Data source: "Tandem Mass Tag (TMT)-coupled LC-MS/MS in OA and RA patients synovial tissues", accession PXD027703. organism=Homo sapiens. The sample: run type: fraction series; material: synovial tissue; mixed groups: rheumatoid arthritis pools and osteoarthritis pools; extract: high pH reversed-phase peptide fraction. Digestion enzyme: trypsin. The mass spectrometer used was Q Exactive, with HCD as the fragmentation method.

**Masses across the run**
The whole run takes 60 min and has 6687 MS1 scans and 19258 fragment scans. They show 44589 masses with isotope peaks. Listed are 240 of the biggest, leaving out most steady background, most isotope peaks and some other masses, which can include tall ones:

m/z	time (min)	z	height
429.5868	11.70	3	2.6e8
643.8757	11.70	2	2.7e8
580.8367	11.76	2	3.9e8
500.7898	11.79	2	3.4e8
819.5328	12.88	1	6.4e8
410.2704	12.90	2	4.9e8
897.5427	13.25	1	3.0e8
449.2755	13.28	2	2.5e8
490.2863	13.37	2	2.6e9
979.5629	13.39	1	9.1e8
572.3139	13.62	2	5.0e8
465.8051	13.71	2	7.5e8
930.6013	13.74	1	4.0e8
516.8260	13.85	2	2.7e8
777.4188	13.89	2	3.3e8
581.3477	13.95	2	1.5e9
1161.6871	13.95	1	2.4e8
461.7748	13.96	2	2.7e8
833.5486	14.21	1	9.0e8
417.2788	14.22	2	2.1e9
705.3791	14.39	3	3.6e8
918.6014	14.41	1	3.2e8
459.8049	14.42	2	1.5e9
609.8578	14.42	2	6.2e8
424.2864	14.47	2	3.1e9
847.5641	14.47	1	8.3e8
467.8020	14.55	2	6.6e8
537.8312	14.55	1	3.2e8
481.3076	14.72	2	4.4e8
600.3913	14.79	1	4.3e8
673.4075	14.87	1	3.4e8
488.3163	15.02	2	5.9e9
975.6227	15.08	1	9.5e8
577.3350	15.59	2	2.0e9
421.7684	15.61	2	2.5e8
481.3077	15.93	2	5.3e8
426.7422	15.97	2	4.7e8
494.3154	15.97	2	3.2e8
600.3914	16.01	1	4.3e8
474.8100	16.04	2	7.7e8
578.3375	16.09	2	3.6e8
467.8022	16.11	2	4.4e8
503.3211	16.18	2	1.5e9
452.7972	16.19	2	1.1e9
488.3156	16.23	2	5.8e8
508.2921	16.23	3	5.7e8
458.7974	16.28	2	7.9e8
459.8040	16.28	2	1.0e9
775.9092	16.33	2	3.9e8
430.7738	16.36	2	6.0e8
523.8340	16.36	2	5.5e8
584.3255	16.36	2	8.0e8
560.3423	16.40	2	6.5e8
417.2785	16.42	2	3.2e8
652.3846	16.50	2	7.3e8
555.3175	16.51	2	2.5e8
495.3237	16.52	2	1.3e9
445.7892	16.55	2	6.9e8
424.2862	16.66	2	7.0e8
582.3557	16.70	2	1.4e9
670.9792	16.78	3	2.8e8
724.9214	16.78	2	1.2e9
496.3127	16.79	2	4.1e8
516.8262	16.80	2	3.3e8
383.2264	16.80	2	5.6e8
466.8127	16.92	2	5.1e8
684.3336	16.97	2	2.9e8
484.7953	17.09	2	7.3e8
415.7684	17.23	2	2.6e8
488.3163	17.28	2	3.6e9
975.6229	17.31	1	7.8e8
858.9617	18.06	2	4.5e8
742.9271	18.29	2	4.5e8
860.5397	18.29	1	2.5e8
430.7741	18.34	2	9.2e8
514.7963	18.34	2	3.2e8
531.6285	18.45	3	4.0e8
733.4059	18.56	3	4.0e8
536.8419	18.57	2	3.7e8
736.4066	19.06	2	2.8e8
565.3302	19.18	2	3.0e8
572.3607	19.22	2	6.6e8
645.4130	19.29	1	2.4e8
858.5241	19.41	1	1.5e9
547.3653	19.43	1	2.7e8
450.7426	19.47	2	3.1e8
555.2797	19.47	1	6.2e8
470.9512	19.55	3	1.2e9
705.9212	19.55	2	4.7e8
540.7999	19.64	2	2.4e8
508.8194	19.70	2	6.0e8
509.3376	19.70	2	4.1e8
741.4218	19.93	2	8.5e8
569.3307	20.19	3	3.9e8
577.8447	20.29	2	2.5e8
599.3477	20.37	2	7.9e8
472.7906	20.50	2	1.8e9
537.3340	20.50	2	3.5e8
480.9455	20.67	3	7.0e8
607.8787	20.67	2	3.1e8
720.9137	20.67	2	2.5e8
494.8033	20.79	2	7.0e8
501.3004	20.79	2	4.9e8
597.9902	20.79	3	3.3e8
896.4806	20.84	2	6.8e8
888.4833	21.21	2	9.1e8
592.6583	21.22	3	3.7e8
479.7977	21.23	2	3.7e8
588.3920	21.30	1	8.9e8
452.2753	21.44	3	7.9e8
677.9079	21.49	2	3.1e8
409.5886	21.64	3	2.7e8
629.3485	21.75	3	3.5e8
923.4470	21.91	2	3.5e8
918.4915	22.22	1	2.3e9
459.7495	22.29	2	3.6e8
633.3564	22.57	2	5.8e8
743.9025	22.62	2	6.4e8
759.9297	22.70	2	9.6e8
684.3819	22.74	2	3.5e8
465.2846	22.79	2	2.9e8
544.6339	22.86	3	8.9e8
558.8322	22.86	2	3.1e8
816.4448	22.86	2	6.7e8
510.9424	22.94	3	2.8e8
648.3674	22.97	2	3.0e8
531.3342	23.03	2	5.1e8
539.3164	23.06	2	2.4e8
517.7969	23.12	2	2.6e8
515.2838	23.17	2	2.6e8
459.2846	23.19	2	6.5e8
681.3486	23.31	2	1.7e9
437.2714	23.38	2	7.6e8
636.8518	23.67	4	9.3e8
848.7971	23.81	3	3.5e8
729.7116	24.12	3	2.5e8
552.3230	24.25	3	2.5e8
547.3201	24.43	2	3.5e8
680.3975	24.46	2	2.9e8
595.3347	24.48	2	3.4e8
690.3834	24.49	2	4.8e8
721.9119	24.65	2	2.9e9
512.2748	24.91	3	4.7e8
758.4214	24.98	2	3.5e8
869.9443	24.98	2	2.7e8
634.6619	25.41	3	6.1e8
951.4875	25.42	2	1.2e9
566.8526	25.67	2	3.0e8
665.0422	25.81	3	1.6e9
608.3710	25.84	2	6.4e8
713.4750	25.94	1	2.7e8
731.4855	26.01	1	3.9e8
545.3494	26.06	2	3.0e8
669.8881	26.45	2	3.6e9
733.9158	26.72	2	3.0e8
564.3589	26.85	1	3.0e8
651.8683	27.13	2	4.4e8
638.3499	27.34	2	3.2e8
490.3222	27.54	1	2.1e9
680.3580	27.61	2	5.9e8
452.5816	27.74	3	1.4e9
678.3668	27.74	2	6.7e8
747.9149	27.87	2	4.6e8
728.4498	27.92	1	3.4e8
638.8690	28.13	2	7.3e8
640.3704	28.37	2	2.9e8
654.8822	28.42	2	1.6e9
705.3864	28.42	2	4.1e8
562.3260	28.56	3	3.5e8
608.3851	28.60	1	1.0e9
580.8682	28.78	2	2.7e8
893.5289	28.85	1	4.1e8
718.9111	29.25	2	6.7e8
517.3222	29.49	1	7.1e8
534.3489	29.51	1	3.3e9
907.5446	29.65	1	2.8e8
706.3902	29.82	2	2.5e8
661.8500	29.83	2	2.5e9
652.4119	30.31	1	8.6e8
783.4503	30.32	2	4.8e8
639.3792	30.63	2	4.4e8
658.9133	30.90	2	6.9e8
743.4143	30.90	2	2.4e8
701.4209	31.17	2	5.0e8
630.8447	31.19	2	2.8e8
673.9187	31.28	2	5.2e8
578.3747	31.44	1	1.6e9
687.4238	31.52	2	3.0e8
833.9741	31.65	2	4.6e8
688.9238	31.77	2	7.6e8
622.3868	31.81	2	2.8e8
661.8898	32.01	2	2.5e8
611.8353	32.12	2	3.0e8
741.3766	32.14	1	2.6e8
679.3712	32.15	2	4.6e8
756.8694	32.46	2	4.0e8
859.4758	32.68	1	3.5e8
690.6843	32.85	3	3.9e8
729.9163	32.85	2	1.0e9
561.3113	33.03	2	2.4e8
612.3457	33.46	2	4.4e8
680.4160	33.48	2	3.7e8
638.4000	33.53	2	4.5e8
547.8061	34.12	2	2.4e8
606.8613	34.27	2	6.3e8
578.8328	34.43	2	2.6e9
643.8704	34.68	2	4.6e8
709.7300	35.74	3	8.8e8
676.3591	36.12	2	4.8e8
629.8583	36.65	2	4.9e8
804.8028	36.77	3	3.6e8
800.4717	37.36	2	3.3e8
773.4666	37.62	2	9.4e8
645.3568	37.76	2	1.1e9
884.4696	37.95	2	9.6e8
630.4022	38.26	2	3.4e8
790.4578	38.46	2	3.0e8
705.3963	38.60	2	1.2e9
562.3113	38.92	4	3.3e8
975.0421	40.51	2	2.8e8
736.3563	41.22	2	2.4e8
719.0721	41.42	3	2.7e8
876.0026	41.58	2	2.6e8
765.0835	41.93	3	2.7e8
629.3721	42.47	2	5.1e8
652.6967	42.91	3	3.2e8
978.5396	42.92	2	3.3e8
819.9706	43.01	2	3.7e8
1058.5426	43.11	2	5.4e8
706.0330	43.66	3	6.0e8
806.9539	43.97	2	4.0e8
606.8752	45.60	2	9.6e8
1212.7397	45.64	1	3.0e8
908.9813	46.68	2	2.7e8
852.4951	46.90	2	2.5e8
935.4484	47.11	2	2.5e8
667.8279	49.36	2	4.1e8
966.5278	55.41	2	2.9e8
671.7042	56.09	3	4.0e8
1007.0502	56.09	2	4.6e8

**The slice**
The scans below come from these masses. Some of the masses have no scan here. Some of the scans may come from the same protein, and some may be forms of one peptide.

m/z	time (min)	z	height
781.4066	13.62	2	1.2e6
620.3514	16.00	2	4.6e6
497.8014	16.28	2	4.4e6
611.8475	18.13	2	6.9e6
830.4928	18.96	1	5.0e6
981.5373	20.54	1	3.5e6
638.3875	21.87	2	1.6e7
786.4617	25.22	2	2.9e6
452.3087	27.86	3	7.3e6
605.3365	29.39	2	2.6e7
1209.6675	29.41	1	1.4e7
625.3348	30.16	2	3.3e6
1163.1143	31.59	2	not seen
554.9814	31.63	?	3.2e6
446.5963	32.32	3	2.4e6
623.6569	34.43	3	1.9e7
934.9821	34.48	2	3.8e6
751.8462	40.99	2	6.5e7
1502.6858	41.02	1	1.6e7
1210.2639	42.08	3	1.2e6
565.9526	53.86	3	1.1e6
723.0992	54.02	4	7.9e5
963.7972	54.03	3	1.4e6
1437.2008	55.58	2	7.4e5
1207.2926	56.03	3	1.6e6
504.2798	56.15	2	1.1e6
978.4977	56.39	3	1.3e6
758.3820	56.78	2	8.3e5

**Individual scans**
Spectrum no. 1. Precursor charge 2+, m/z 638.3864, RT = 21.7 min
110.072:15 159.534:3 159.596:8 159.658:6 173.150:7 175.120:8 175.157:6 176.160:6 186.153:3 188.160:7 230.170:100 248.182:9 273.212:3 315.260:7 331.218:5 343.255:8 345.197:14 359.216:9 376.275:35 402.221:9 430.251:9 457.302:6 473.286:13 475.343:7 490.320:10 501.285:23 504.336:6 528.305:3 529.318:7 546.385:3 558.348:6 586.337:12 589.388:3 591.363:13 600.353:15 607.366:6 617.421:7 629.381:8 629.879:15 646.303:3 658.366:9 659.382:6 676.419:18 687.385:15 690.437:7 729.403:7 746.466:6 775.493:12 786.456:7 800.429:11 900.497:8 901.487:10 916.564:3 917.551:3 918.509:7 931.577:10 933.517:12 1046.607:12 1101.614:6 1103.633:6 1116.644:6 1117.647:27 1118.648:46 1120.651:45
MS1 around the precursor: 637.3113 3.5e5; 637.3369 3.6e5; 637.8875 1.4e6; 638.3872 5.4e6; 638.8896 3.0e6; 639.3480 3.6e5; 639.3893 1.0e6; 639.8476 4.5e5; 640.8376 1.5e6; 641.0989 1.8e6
Assigned peaks: 376.275: y1; 490.320: y2; 589.388: y3; 676.419: y4; 775.493: y5; 931.577: y7; 345.197: b1; 402.221: b2; 501.285: b3; 600.353: b4; 687.385: b5; 786.456: b6; 900.497: b7; 659.382: y4-NH3; 473.286: a3; 629.381: prec-H2O²⁺; 629.879: prec-NH3²⁺; 230.170: tag ion
Rank 1: [TMT6plex]-DGVVSVNK[TMT6plex] - 0.99
Protein: Nidogen-2 (NID2, Q14112)

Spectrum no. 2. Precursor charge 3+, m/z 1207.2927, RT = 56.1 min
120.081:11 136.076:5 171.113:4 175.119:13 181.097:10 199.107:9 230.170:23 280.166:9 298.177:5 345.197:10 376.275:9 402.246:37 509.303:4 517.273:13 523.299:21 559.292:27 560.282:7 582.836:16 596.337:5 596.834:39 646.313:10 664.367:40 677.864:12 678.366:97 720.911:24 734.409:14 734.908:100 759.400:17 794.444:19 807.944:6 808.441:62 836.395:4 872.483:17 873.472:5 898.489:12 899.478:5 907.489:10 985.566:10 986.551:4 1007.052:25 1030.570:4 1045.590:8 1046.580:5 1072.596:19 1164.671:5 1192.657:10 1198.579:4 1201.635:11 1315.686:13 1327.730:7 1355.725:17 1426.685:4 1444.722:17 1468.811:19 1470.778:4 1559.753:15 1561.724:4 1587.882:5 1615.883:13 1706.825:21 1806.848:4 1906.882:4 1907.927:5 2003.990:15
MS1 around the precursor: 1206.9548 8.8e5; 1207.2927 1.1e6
Assigned peaks: 175.119: y1; 402.246: y3; 517.273: y4; 646.313: y5; 759.400: y6; 872.483: y7; 985.566: y8; 1072.596: y9; 1201.635: y10; 1315.686: y11; 1444.722: y12; 1559.753: y13; 1706.825: y14; 2003.990: y17; 345.197: b1; 559.292: b3; 1045.590: b5; 523.299: b5²⁺; 1192.657: b6; 596.834: b6²⁺; 1355.725: b7; 678.366: b7²⁺; 1468.811: b8; 734.908: b8²⁺; 1615.883: b9; 808.441: b9²⁺; 907.489: b11²⁺; 898.489: b11-H2O²⁺; 1164.671: a6; 1327.730: a7; 1587.882: a9; 171.113: int(PT-CO); 181.097: int(PT-H2O); 199.107: int(PT); 280.166: int(PTV-H2O); 298.177: int(PTV); 120.081: immonium F; 136.076: immonium Y; 230.170: tag ion
Rank 1: [TMT6plex]-DVDK[TMT6plex]EFYLFPTVFDENESLLLEDNIR selected as M+1 - 0.99
Protein: Ceruloplasmin (CP, P00450)

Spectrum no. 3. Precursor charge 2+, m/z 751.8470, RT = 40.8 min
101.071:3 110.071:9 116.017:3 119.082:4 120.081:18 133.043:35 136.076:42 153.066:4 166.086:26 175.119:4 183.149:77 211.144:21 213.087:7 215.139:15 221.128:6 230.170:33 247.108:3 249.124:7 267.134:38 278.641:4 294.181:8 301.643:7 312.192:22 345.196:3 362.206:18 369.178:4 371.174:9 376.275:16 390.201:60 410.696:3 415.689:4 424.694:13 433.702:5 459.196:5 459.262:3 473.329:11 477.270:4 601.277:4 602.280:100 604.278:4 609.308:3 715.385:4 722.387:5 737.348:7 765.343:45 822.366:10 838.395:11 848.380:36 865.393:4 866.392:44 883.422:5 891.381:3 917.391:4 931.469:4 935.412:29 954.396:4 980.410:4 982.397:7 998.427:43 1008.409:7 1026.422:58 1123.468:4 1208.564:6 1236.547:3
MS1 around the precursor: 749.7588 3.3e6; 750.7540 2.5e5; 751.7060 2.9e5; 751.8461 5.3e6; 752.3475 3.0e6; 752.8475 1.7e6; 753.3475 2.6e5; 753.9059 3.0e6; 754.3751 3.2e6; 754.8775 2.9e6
Assigned peaks: 166.086: y1; 267.134: y2; 477.270: y4; 390.201: b1; 602.280: b3; 765.343: b4; 866.392: b5; 1026.422: b6; 1123.468: b7; 1236.547: b8; 249.124: y2-H2O; 998.427: y8-H2O; 848.380: b5-H2O; 1008.409: b6-H2O; 362.206: a1; 459.262: a2; 737.348: a4; 838.395: a5; 1208.564: a8; 183.149: int(PI-CO); 211.144: int(PI); 213.087: int(PD); 215.139: int(IT); 294.181: int(PIT-H2O); 312.192: int(PIT); 371.174: int(C[Carbamidomethyl]PI); 120.081: immonium F; 133.043: immonium C(cam); 136.076: immonium Y; 230.170: tag ion
Rank 1: [TMT6plex]-C[Carbamidomethyl]PDYTC[Carbamidomethyl]PITF - 0.99
Protein: Collagen alpha-1(VI) chain (COL6A1, P12109)

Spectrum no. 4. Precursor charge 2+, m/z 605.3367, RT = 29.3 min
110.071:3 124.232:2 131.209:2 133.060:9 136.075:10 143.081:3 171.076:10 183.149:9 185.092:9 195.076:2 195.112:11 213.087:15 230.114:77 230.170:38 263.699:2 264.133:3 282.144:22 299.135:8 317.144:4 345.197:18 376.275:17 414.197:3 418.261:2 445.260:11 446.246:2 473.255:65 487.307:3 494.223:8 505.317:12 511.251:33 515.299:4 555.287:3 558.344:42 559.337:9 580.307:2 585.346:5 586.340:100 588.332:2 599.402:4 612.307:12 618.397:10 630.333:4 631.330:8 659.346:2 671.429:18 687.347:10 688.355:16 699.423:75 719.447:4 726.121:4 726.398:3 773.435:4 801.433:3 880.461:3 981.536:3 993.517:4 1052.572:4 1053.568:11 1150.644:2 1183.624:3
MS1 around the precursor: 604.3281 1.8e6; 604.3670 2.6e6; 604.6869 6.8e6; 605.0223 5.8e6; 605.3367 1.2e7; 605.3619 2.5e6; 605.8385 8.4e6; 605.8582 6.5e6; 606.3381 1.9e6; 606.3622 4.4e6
Assigned peaks: 133.060: y1; 230.114: y2; 317.144: y3; 414.197: y4; 511.251: y5; 345.197: b1; 473.255: b2; 586.340: b3; 699.423: b4; 213.087: y2-NH3; 299.135: y3-H2O; 494.223: y5-NH3; 445.260: a2; 558.344: a3; 671.429: a4; 185.092: int(PS); 195.112: int(PP); 264.133: int(PPS-H2O); 282.144: int(PPS); 230.170: tag ion
Rank 1: [TMT6plex]-DQLLPPSPN - 0.99
Protein: Collagen alpha-1(VI) chain (COL6A1, P12109)

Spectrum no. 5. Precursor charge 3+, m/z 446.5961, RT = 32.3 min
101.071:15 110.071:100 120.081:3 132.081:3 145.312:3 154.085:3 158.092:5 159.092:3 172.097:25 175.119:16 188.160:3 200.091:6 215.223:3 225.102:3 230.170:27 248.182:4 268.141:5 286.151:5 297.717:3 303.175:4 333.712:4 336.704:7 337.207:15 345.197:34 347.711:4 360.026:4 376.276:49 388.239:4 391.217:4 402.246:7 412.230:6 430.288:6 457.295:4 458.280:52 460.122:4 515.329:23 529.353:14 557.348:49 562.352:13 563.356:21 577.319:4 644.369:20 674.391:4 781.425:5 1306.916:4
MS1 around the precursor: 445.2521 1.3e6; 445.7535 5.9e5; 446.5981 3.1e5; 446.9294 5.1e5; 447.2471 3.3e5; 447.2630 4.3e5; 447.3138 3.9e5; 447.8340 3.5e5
Assigned peaks: 175.119: y1; 303.175: y2; 402.246: y3; 515.329: y4; 644.369: y5; 781.425: y6; 391.217: y6²⁺; 345.197: b1; 458.280: b2; 557.348: b3; 347.711: b4²⁺; 412.230: b5²⁺; 158.092: y1-NH3; 286.151: y2-NH3; 430.288: a2; 529.353: a3; 101.071: immonium Q; 110.071: immonium H; 230.170: tag ion
Rank 1: [TMT6plex]-DLVHELVQR - 0.99
Protein: Tumor necrosis factor alpha-induced protein 8-like protein 3 (TNFAIP8L3, Q5GJ75)

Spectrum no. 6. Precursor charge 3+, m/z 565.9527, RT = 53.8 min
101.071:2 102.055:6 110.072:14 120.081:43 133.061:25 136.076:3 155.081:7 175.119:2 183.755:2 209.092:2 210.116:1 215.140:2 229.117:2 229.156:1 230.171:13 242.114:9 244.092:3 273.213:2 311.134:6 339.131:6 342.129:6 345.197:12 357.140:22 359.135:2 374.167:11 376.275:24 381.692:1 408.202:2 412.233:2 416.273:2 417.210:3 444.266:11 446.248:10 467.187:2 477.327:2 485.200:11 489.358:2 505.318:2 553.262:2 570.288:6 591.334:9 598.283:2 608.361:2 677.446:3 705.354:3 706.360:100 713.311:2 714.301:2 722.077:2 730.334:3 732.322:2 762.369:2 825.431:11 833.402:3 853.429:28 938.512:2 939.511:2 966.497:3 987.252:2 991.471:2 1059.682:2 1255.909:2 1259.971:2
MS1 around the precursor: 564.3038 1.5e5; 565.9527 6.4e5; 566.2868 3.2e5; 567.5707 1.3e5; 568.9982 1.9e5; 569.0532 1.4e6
Assigned peaks: 133.061: y1; 730.334: y7; 345.197: b1; 444.266: b2; 591.334: b3; 706.360: b4; 853.429: b5; 229.117: y2-NH3; 713.311: y7-NH3; 416.273: a2; 825.431: a5; 155.081: int(PG); 242.114: int(PGS); 244.092: int(DQ); 357.140: int(PGSD); 485.200: int(PGSDQ); 598.283: int(PGSDQL); 101.071: immonium Q; 120.081: immonium F; 230.171: tag ion
Rank 1: [TMT6plex]-DVFDFIPGSDQLN - 0.99
Protein: Collagen alpha-1(VI) chain (COL6A1, P12109)

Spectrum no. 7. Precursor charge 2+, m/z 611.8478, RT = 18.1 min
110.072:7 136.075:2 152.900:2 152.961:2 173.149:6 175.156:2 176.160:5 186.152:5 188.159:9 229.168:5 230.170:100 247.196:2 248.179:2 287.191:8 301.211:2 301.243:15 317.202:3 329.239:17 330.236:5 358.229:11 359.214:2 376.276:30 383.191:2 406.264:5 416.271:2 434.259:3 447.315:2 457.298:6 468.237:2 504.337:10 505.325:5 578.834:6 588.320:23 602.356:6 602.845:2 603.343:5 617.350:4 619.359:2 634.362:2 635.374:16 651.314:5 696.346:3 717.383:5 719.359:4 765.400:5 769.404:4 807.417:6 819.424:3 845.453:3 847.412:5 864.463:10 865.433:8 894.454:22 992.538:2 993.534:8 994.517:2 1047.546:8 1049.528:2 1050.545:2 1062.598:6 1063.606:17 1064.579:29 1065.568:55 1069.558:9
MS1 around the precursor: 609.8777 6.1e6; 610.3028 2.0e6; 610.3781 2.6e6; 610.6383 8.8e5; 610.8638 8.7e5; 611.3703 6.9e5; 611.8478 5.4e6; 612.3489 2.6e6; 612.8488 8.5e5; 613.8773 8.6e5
Assigned peaks: 376.276: y1; 504.337: y2; 635.374: y3; 807.417: y5; 894.454: y6; 329.239: b1; 416.271: b2; 588.320: b4; 719.359: b5; 847.412: b6; 301.243: a1; 819.424: a6; 602.845: prec-H2O²⁺; 230.170: tag ion
Rank 1: [TMT6plex]-VSGDMQK[TMT6plex] - 0.98
Protein: 14 kDa phosphohistidine phosphatase (PHPT1, Q9NRX4)

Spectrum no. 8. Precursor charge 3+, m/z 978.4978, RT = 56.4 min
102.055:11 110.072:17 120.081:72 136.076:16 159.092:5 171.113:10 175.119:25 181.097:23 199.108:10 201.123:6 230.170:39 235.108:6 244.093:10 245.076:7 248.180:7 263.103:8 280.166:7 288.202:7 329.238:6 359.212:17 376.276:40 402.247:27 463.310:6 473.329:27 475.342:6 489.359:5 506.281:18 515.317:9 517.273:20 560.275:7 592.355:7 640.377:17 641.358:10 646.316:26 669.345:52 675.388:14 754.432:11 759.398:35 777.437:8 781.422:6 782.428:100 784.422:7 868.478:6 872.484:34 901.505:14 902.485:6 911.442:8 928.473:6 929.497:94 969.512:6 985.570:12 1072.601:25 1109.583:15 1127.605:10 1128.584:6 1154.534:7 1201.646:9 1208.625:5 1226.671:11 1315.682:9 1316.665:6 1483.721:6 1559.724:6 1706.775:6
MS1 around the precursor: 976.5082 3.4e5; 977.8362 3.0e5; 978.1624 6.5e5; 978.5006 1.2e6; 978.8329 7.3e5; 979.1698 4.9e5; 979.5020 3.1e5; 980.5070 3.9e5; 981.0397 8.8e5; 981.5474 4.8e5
Assigned peaks: 175.119: y1; 288.202: y2; 402.247: y3; 517.273: y4; 646.316: y5; 759.398: y6; 872.484: y7; 985.570: y8; 1072.601: y9; 1201.646: y10; 1315.682: y11; 359.212: b1; 506.281: b2; 669.345: b3; 782.428: b4; 929.497: b5; 1127.605: b7; 1226.671: b8; 1109.583: b7-H2O; 754.432: a4; 901.505: a5; 171.113: int(PT-CO); 181.097: int(PT-H2O); 199.108: int(PT); 201.123: int(TV); 235.108: int(FD-CO); 244.093: int(EN); 245.076: int(DE); 263.103: int(FD); 560.275: int(PTVFD); 102.055: immonium E; 120.081: immonium F; 136.076: immonium Y; 230.170: tag ion
Rank 1: [TMT6plex]-EFYLFPTVFDENESLLLEDNIR selected as M+1 - 0.95
Protein: Ceruloplasmin (CP, P00450)

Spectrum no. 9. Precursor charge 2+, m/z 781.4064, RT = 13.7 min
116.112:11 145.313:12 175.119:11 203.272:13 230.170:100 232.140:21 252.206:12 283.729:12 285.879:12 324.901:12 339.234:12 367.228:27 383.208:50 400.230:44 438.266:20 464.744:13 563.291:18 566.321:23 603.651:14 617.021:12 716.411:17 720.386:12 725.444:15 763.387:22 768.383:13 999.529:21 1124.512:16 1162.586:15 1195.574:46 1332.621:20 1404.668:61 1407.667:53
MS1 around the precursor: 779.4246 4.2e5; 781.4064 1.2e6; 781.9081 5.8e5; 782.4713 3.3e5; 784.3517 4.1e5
Assigned peaks: 175.119: y1; 400.230: y4; 563.291: y5; 1195.574: y11; 367.228: b1; 438.266: b2; 566.321: b3; 464.744: b6²⁺; 999.529: b7; 1162.586: b8; 383.208: y4-NH3; 339.234: a1; 230.170: tag ion
Rank 1: [TMT6plex]-HAQAQYAYPGAR - 0.99
Protein: Nidogen-2 (NID2, Q14112)

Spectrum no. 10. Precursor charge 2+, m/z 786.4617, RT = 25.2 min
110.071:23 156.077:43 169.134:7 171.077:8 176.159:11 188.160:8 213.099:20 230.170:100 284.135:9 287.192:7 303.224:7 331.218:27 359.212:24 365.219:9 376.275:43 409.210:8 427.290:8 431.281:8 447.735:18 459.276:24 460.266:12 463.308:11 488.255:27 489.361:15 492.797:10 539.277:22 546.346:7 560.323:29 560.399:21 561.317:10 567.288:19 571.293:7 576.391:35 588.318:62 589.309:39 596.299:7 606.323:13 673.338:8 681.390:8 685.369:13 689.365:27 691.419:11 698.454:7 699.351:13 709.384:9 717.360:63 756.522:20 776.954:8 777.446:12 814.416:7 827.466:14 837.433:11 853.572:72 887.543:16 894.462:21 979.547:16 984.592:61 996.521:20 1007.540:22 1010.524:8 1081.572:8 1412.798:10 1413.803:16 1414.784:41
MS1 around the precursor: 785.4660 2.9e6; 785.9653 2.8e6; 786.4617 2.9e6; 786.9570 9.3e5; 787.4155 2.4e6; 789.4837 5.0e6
Assigned peaks: 376.275: y1; 463.308: y2; 576.391: y3; 691.419: y4; 887.543: y6; 984.592: y7; 492.797: y7²⁺; 331.218: b1; 459.276: b2; 588.318: b3; 685.369: b4; 996.521: b7; 571.293: b3-NH3; 303.224: a1; 431.281: a2; 560.323: a3; 777.446: prec-H2O²⁺; 409.210: int(PPVD); 230.170: tag ion
Rank 1: [TMT6plex]-TQEPPVDLSK[TMT6plex] - 0.90
Protein: Myosin light chain 6B (MYL6B, P14649)
Another precursor seems to contribute: [TMT6plex]-EETQPPVALK[TMT6plex], charge 2, m/z 785.47; its peaks: 488.255: b2; 489.361: y2; 560.399: y3; 717.360: b4; 756.522: y5; 814.416: b5; 853.572: y6; 1081.572: b8

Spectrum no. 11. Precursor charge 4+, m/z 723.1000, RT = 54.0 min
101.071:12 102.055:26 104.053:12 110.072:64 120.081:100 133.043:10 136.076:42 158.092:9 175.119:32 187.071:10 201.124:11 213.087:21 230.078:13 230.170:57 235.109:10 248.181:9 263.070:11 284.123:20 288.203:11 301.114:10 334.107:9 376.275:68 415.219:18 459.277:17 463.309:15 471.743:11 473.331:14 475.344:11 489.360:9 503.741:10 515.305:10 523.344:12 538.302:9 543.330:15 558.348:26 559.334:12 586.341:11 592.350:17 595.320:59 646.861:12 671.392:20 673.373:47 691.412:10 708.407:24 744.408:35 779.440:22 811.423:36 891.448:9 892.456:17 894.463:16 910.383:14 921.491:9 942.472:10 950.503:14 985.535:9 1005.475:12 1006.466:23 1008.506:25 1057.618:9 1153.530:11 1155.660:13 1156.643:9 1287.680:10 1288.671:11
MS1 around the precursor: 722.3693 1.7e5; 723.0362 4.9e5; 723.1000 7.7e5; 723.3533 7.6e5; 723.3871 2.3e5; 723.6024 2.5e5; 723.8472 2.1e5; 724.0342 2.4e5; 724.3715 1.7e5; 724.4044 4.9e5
Assigned peaks: 175.119: y1; 538.302: y4; 595.320: y5; 708.407: y6; 779.440: y7; 894.463: y8; 1008.506: y9; 942.472: y17²⁺; 459.277: b3; 558.348: b4; 673.373: b5; 744.408: b6; 891.448: b7; 1006.466: b8; 1153.530: b9; 158.092: y1-NH3; 187.071: int(DA); 201.124: int(VT); 230.078: int(ND); 263.070: int(M[Oxidation]D); 301.114: int(NDA); 334.107: int(DAM[Oxidation]); 104.053: immonium M; 120.081: immonium F; 136.076: immonium Y; 230.170: tag ion
Rank 1: [TMT6plex]-ASAVDAM[Oxidation]DFINDATDVNDALGYVTR - 0.99
Protein: Collagen alpha-1(VI) chain (COL6A1, P12109)

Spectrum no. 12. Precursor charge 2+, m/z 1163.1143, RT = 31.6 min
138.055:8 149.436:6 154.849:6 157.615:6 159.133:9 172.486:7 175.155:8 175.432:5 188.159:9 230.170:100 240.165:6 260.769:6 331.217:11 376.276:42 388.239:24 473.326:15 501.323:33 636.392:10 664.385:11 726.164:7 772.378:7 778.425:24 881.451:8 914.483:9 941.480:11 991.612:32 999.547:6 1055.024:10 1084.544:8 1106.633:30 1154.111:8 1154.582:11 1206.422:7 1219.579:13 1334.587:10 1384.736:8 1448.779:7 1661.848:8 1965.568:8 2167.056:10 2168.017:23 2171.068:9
Assigned peaks: 376.276: y1; 991.612: y4; 1106.633: y5; 1384.736: y7; 1661.848: y9; 331.217: b1; 388.239: b2; 501.323: b3; 664.385: b4; 778.425: b5; 941.480: b6; 1219.579: b8; 1334.587: b9; 473.326: a3; 636.392: a4; 1154.111: prec-H2O²⁺; 1154.582: prec-NH3²⁺; 230.170: tag ion
Rank 1: [TMT6plex]-TGLYNYYDDEK[TMT6plex]EK[TMT6plex] - 0.99
Protein: Serpin H1 (SERPINH1, P50454)

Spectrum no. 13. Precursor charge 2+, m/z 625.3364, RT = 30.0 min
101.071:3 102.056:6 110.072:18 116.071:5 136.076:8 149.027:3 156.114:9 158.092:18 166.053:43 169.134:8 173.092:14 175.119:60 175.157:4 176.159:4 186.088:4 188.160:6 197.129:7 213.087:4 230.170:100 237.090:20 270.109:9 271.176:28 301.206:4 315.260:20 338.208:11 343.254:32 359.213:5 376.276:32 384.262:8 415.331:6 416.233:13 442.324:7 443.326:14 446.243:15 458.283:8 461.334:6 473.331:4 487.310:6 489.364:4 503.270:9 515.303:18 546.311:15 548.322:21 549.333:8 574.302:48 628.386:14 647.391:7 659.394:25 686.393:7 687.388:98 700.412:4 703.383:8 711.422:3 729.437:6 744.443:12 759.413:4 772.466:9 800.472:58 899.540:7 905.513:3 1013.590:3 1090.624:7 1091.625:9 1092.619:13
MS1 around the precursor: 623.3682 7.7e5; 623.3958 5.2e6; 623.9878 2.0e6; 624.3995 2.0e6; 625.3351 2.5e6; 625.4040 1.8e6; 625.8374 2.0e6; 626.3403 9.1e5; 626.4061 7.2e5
Assigned peaks: 166.053: y1; 237.090: y2; 446.243: b2; 503.270: b3; 574.302: b4; 687.388: b5; 800.472: b6; 899.540: b7; 1013.590: b8; 102.056: y1-CH4SO; 173.092: y2-CH4SO; 546.311: a4; 659.394: a5; 230.170: tag ion
Rank 1: [TMT6plex]-TDGALLVNAM[Oxidation] - 0.99
Protein: Serpin H1 (SERPINH1, P50454)

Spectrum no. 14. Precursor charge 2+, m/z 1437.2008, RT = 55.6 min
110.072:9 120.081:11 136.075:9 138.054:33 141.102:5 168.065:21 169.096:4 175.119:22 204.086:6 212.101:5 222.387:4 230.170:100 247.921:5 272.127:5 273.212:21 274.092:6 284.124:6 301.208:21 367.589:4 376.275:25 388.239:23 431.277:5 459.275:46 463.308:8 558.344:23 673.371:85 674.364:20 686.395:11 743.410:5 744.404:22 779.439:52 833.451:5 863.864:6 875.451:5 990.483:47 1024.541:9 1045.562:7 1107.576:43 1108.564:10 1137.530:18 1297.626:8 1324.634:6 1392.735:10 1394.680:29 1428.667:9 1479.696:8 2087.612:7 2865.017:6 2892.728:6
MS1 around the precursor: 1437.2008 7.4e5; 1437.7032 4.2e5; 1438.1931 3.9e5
Against scan 11, the neutral mass is about 15.98 Da lighter. Recurring here: that scan's b3, b4, b5, b6, y1 and y7. Shifted by that mass: scan 11's b7 to 875.451, b8 to 990.483, b9 to 1137.530.
Assigned peaks: 175.119: y1; 779.439: y7; 1107.576: y10; 1394.680: y13; 301.208: b1; 388.239: b2; 459.275: b3; 558.344: b4; 673.371: b5; 744.404: b6; 875.451: b7; 990.483: b8; 1137.530: b9; 1479.696: b12; 273.212: a1; 431.277: a3; 1428.667: prec-NH3²⁺; 120.081: immonium F; 136.075: immonium Y; 230.170: tag ion
Rank 1: [TMT6plex]-ASAVDAMDFINDATDVNDALGYVTR - 0.99
Protein: Collagen alpha-1(VI) chain (COL6A1, P12109)

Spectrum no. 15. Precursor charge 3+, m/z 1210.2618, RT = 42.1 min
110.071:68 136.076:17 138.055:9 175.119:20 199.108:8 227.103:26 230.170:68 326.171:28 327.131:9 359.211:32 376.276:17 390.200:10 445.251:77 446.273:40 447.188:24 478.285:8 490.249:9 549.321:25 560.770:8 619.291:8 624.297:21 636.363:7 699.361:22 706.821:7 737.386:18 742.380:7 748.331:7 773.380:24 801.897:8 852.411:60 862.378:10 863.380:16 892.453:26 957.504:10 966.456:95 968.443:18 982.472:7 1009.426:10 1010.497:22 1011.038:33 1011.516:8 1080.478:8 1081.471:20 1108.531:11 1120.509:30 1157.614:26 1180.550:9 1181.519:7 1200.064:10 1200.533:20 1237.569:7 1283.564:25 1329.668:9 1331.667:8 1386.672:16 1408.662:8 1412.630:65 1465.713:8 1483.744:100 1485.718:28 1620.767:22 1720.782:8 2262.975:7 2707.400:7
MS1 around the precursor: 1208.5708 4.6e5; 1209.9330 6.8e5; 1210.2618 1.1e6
Assigned peaks: -
Rank 1: unidentified

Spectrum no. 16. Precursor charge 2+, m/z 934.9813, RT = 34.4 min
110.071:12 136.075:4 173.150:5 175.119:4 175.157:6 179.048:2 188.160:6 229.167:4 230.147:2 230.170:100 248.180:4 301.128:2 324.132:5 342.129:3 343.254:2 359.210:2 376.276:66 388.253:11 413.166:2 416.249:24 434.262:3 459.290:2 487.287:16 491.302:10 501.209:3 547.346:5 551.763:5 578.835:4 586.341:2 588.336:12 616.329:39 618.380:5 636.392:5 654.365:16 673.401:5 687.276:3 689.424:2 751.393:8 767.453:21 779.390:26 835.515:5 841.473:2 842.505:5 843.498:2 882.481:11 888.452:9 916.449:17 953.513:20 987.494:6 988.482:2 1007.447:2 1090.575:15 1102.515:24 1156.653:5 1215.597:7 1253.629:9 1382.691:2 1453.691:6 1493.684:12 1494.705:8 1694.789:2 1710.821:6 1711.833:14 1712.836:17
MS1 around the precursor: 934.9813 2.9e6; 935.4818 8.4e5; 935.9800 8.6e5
Assigned peaks: 376.276: y1; 491.302: y2; 654.365: y3; 767.453: y4; 882.481: y5; 953.513: y6; 1090.575: y7; 1253.629: y8; 1382.691: y9; 416.249: b1; 487.287: b2; 616.329: b3; 779.390: b4; 916.449: b5; 987.494: b6; 1102.515: b7; 551.763: b7²⁺; 1215.597: b8; 1493.684: b10; 388.253: a1; 459.290: a2; 588.336: a3; 751.393: a4; 888.452: a5; 301.128: int(YH); 324.132: int(HAD); 501.209: int(AEYH); 110.071: immonium H; 136.075: immonium Y; 230.170: tag ion
Rank 1: [TMT6plex]-WAEYHADIYDK[TMT6plex] - 0.99
Protein: 14 kDa phosphohistidine phosphatase (PHPT1, Q9NRX4)

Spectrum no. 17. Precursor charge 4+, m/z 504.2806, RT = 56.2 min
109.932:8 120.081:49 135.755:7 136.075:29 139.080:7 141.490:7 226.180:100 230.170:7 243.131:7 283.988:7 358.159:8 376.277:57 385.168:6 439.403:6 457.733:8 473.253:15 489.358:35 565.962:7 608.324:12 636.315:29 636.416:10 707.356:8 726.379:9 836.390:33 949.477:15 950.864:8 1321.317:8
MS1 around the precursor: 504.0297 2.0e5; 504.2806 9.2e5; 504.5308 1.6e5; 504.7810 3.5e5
Assigned peaks: 376.277: y1; 489.358: y2; 636.416: y3; 473.253: b2; 636.315: b3; 707.356: b4; 836.390: b5; 949.477: b6; 608.324: a3; 243.131: int(EL); 358.159: int(LED); 120.081: immonium F; 136.075: immonium Y; 230.170: tag ion
Rank 1: [TMT6plex]-ENYAELLEDAFLK[TMT6plex] selected as M+1 - 0.99
Protein: Collagen alpha-1(VI) chain (COL6A1, P12109)

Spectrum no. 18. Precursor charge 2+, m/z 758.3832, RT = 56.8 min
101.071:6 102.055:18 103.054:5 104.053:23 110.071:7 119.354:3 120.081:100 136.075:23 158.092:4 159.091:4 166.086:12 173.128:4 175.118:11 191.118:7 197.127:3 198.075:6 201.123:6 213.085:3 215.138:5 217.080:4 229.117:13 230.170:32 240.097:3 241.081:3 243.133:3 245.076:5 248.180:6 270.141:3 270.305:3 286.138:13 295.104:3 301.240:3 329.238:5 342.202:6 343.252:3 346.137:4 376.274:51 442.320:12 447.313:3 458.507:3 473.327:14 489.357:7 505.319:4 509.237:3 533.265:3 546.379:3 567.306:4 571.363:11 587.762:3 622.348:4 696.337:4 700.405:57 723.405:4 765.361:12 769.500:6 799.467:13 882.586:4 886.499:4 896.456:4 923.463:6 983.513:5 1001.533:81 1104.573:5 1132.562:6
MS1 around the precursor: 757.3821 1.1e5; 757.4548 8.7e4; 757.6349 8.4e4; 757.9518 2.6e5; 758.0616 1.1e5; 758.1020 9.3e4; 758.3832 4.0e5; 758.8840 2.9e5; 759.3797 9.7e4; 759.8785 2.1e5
Assigned peaks: 166.086: y1; 329.238: b1; 442.320: b2; 571.363: b3; 700.405: b4; 799.467: b5; 886.499: b6; 1001.533: b7; 1132.562: b8; 983.513: b7-H2O; 301.240: a1; 1104.573: a8; 201.123: int(EV-CO); 215.138: int(IE-CO); 229.117: int(EV); 243.133: int(IE); 102.055: immonium E; 104.053: immonium M; 120.081: immonium F; 230.170: tag ion
Rank 1: [TMT6plex]-VIEEVSDMFAF - 0.99
Protein: Prolyl endopeptidase (PREP, P48147)

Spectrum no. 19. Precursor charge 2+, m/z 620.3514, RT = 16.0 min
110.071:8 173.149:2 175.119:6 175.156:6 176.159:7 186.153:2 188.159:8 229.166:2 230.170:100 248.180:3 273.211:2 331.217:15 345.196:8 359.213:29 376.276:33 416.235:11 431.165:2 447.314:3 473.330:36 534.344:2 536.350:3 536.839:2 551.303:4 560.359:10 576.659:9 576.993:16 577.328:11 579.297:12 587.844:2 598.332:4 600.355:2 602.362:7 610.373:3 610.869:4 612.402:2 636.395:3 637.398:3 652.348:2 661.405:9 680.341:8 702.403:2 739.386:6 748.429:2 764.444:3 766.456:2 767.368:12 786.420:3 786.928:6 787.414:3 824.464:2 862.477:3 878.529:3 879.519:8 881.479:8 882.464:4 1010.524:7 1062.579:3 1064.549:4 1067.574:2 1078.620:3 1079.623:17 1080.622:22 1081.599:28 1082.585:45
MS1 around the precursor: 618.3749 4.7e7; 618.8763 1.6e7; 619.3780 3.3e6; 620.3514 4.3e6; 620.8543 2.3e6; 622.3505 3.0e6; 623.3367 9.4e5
Assigned peaks: 376.276: y1; 473.330: y2; 560.359: y3; 661.405: y4; 824.464: y5; 881.479: y6; 359.213: b1; 416.235: b2; 579.297: b3; 680.341: b4; 767.368: b5; 331.217: a1; 551.303: a3; 652.348: a4; 230.170: tag ion
Rank 1: [TMT6plex]-EGYTSPK[TMT6plex] - 0.99
Protein: Prolyl endopeptidase (PREP, P48147)

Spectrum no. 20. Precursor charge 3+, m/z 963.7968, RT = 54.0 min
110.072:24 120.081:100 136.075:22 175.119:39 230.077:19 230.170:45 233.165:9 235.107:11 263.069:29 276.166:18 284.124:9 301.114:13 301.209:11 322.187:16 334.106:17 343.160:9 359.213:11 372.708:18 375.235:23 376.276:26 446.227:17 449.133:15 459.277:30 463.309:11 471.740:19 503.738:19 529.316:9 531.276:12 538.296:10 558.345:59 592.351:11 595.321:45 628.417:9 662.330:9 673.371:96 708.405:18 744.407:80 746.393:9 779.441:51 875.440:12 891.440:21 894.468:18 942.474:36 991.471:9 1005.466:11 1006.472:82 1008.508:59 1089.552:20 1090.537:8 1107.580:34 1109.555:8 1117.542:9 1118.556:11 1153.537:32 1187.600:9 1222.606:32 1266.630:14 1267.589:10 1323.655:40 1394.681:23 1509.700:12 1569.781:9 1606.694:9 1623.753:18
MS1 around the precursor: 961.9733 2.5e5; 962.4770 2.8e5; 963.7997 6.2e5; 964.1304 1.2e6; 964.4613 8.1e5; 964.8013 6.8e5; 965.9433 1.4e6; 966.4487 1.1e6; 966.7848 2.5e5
Same neutral mass as scan 11, at another charge and at about the same time. Shared peaks include that scan's b9, y1, y4, y5, y6, y7, y8 and y9.
Assigned peaks: 175.119: y1; 276.166: y2; 375.235: y3; 538.296: y4; 595.321: y5; 708.405: y6; 779.441: y7; 894.468: y8; 1008.508: y9; 1107.580: y10; 1222.606: y11; 1323.655: y12; 662.330: y12²⁺; 1394.681: y13; 1623.753: y15; 301.209: b1; 459.277: b3; 558.345: b4; 673.371: b5; 744.407: b6; 891.440: b7; 1006.472: b8; 1153.537: b9; 1266.630: b10; 942.474: b8-CH4SO; 230.077: int(ND); 263.069: int(M[Oxidation]D); 301.114: int(NDA); 334.106: int(DAM[Oxidation]); 343.160: int(IND); 449.133: int(DAM[Oxidation]D); 120.081: immonium F; 136.075: immonium Y; 230.170: tag ion
Rank 1: [TMT6plex]-ASAVDAM[Oxidation]DFINDATDVNDALGYVTR - 0.99
Protein: Collagen alpha-1(VI) chain (COL6A1, P12109)

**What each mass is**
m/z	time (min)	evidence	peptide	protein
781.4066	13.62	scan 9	[TMT6plex]-HAQAQYAYPGAR	NID2
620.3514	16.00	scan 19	[TMT6plex]-EGYTSPK[TMT6plex]	PREP
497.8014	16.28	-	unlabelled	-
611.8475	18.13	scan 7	[TMT6plex]-VSGDMQK[TMT6plex]	PHPT1
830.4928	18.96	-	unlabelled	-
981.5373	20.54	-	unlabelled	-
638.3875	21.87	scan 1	[TMT6plex]-DGVVSVNK[TMT6plex]	NID2
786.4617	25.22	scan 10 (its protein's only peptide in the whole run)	[TMT6plex]-TQEPPVDLSK[TMT6plex]	MYL6B (rests on one peptide)
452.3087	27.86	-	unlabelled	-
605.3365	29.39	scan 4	[TMT6plex]-DQLLPPSPN	COL6A1
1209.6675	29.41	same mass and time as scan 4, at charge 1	[TMT6plex]-DQLLPPSPN	COL6A1
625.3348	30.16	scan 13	[TMT6plex]-TDGALLVNAM[Oxidation]	SERPINH1
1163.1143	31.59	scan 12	[TMT6plex]-TGLYNYYDDEK[TMT6plex]EK[TMT6plex]	SERPINH1
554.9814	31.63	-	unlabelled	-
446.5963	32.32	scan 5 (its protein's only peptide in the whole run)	[TMT6plex]-DLVHELVQR	TNFAIP8L3 (rests on one peptide)
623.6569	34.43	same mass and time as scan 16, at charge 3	[TMT6plex]-WAEYHADIYDK[TMT6plex]	PHPT1
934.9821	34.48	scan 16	[TMT6plex]-WAEYHADIYDK[TMT6plex]	PHPT1
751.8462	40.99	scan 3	[TMT6plex]-C[Carbamidomethyl]PDYTC[Carbamidomethyl]PITF	COL6A1
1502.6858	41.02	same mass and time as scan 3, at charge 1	[TMT6plex]-C[Carbamidomethyl]PDYTC[Carbamidomethyl]PITF	COL6A1
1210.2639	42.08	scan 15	unlabelled	-
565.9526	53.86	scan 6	[TMT6plex]-DVFDFIPGSDQLN	COL6A1
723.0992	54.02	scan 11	[TMT6plex]-ASAVDAM[Oxidation]DFINDATDVNDALGYVTR	COL6A1
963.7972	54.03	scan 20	[TMT6plex]-ASAVDAM[Oxidation]DFINDATDVNDALGYVTR	COL6A1
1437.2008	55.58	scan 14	[TMT6plex]-ASAVDAMDFINDATDVNDALGYVTR	COL6A1
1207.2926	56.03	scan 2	[TMT6plex]-DVDK[TMT6plex]EFYLFPTVFDENESLLLEDNIR selected as M+1	CP
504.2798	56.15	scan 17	[TMT6plex]-ENYAELLEDAFLK[TMT6plex] selected as M+1	COL6A1
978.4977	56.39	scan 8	[TMT6plex]-EFYLFPTVFDENESLLLEDNIR selected as M+1	CP
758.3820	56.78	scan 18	[TMT6plex]-VIEEVSDMFAF	PREP

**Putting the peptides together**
- Scans 1 and 9: 2 peptides of Nidogen-2 (NID2, Q14112). These scans cover residues 946-957 and 1336-1343 of its 1375 residues.
- Scans 2 and 8: 2 peptides of Ceruloplasmin (CP, P00450). These scans cover residues 573-598 of its 1065 residues.
- Scans 3, 4, 6, 11, 14, 17 and 20: 5 peptides of Collagen alpha-1(VI) chain (COL6A1, P12109). These scans cover residues 712-720, 758-770, 791-803, 815-824 and 901-925 of its 1028 residues.
- Scans 7 and 16: 2 peptides of 14 kDa phosphohistidine phosphatase (PHPT1, Q9NRX4). These scans cover residues 49-66 of its 125 residues.
- Scans 12 and 13: 2 peptides of Serpin H1 (SERPINH1, P50454). These scans cover residues 195-204 and 240-252 of its 418 residues.
- Scans 18 and 19: 2 peptides of Prolyl endopeptidase (PREP, P48147). These scans cover residues 540-546 and 689-699 of its 710 residues.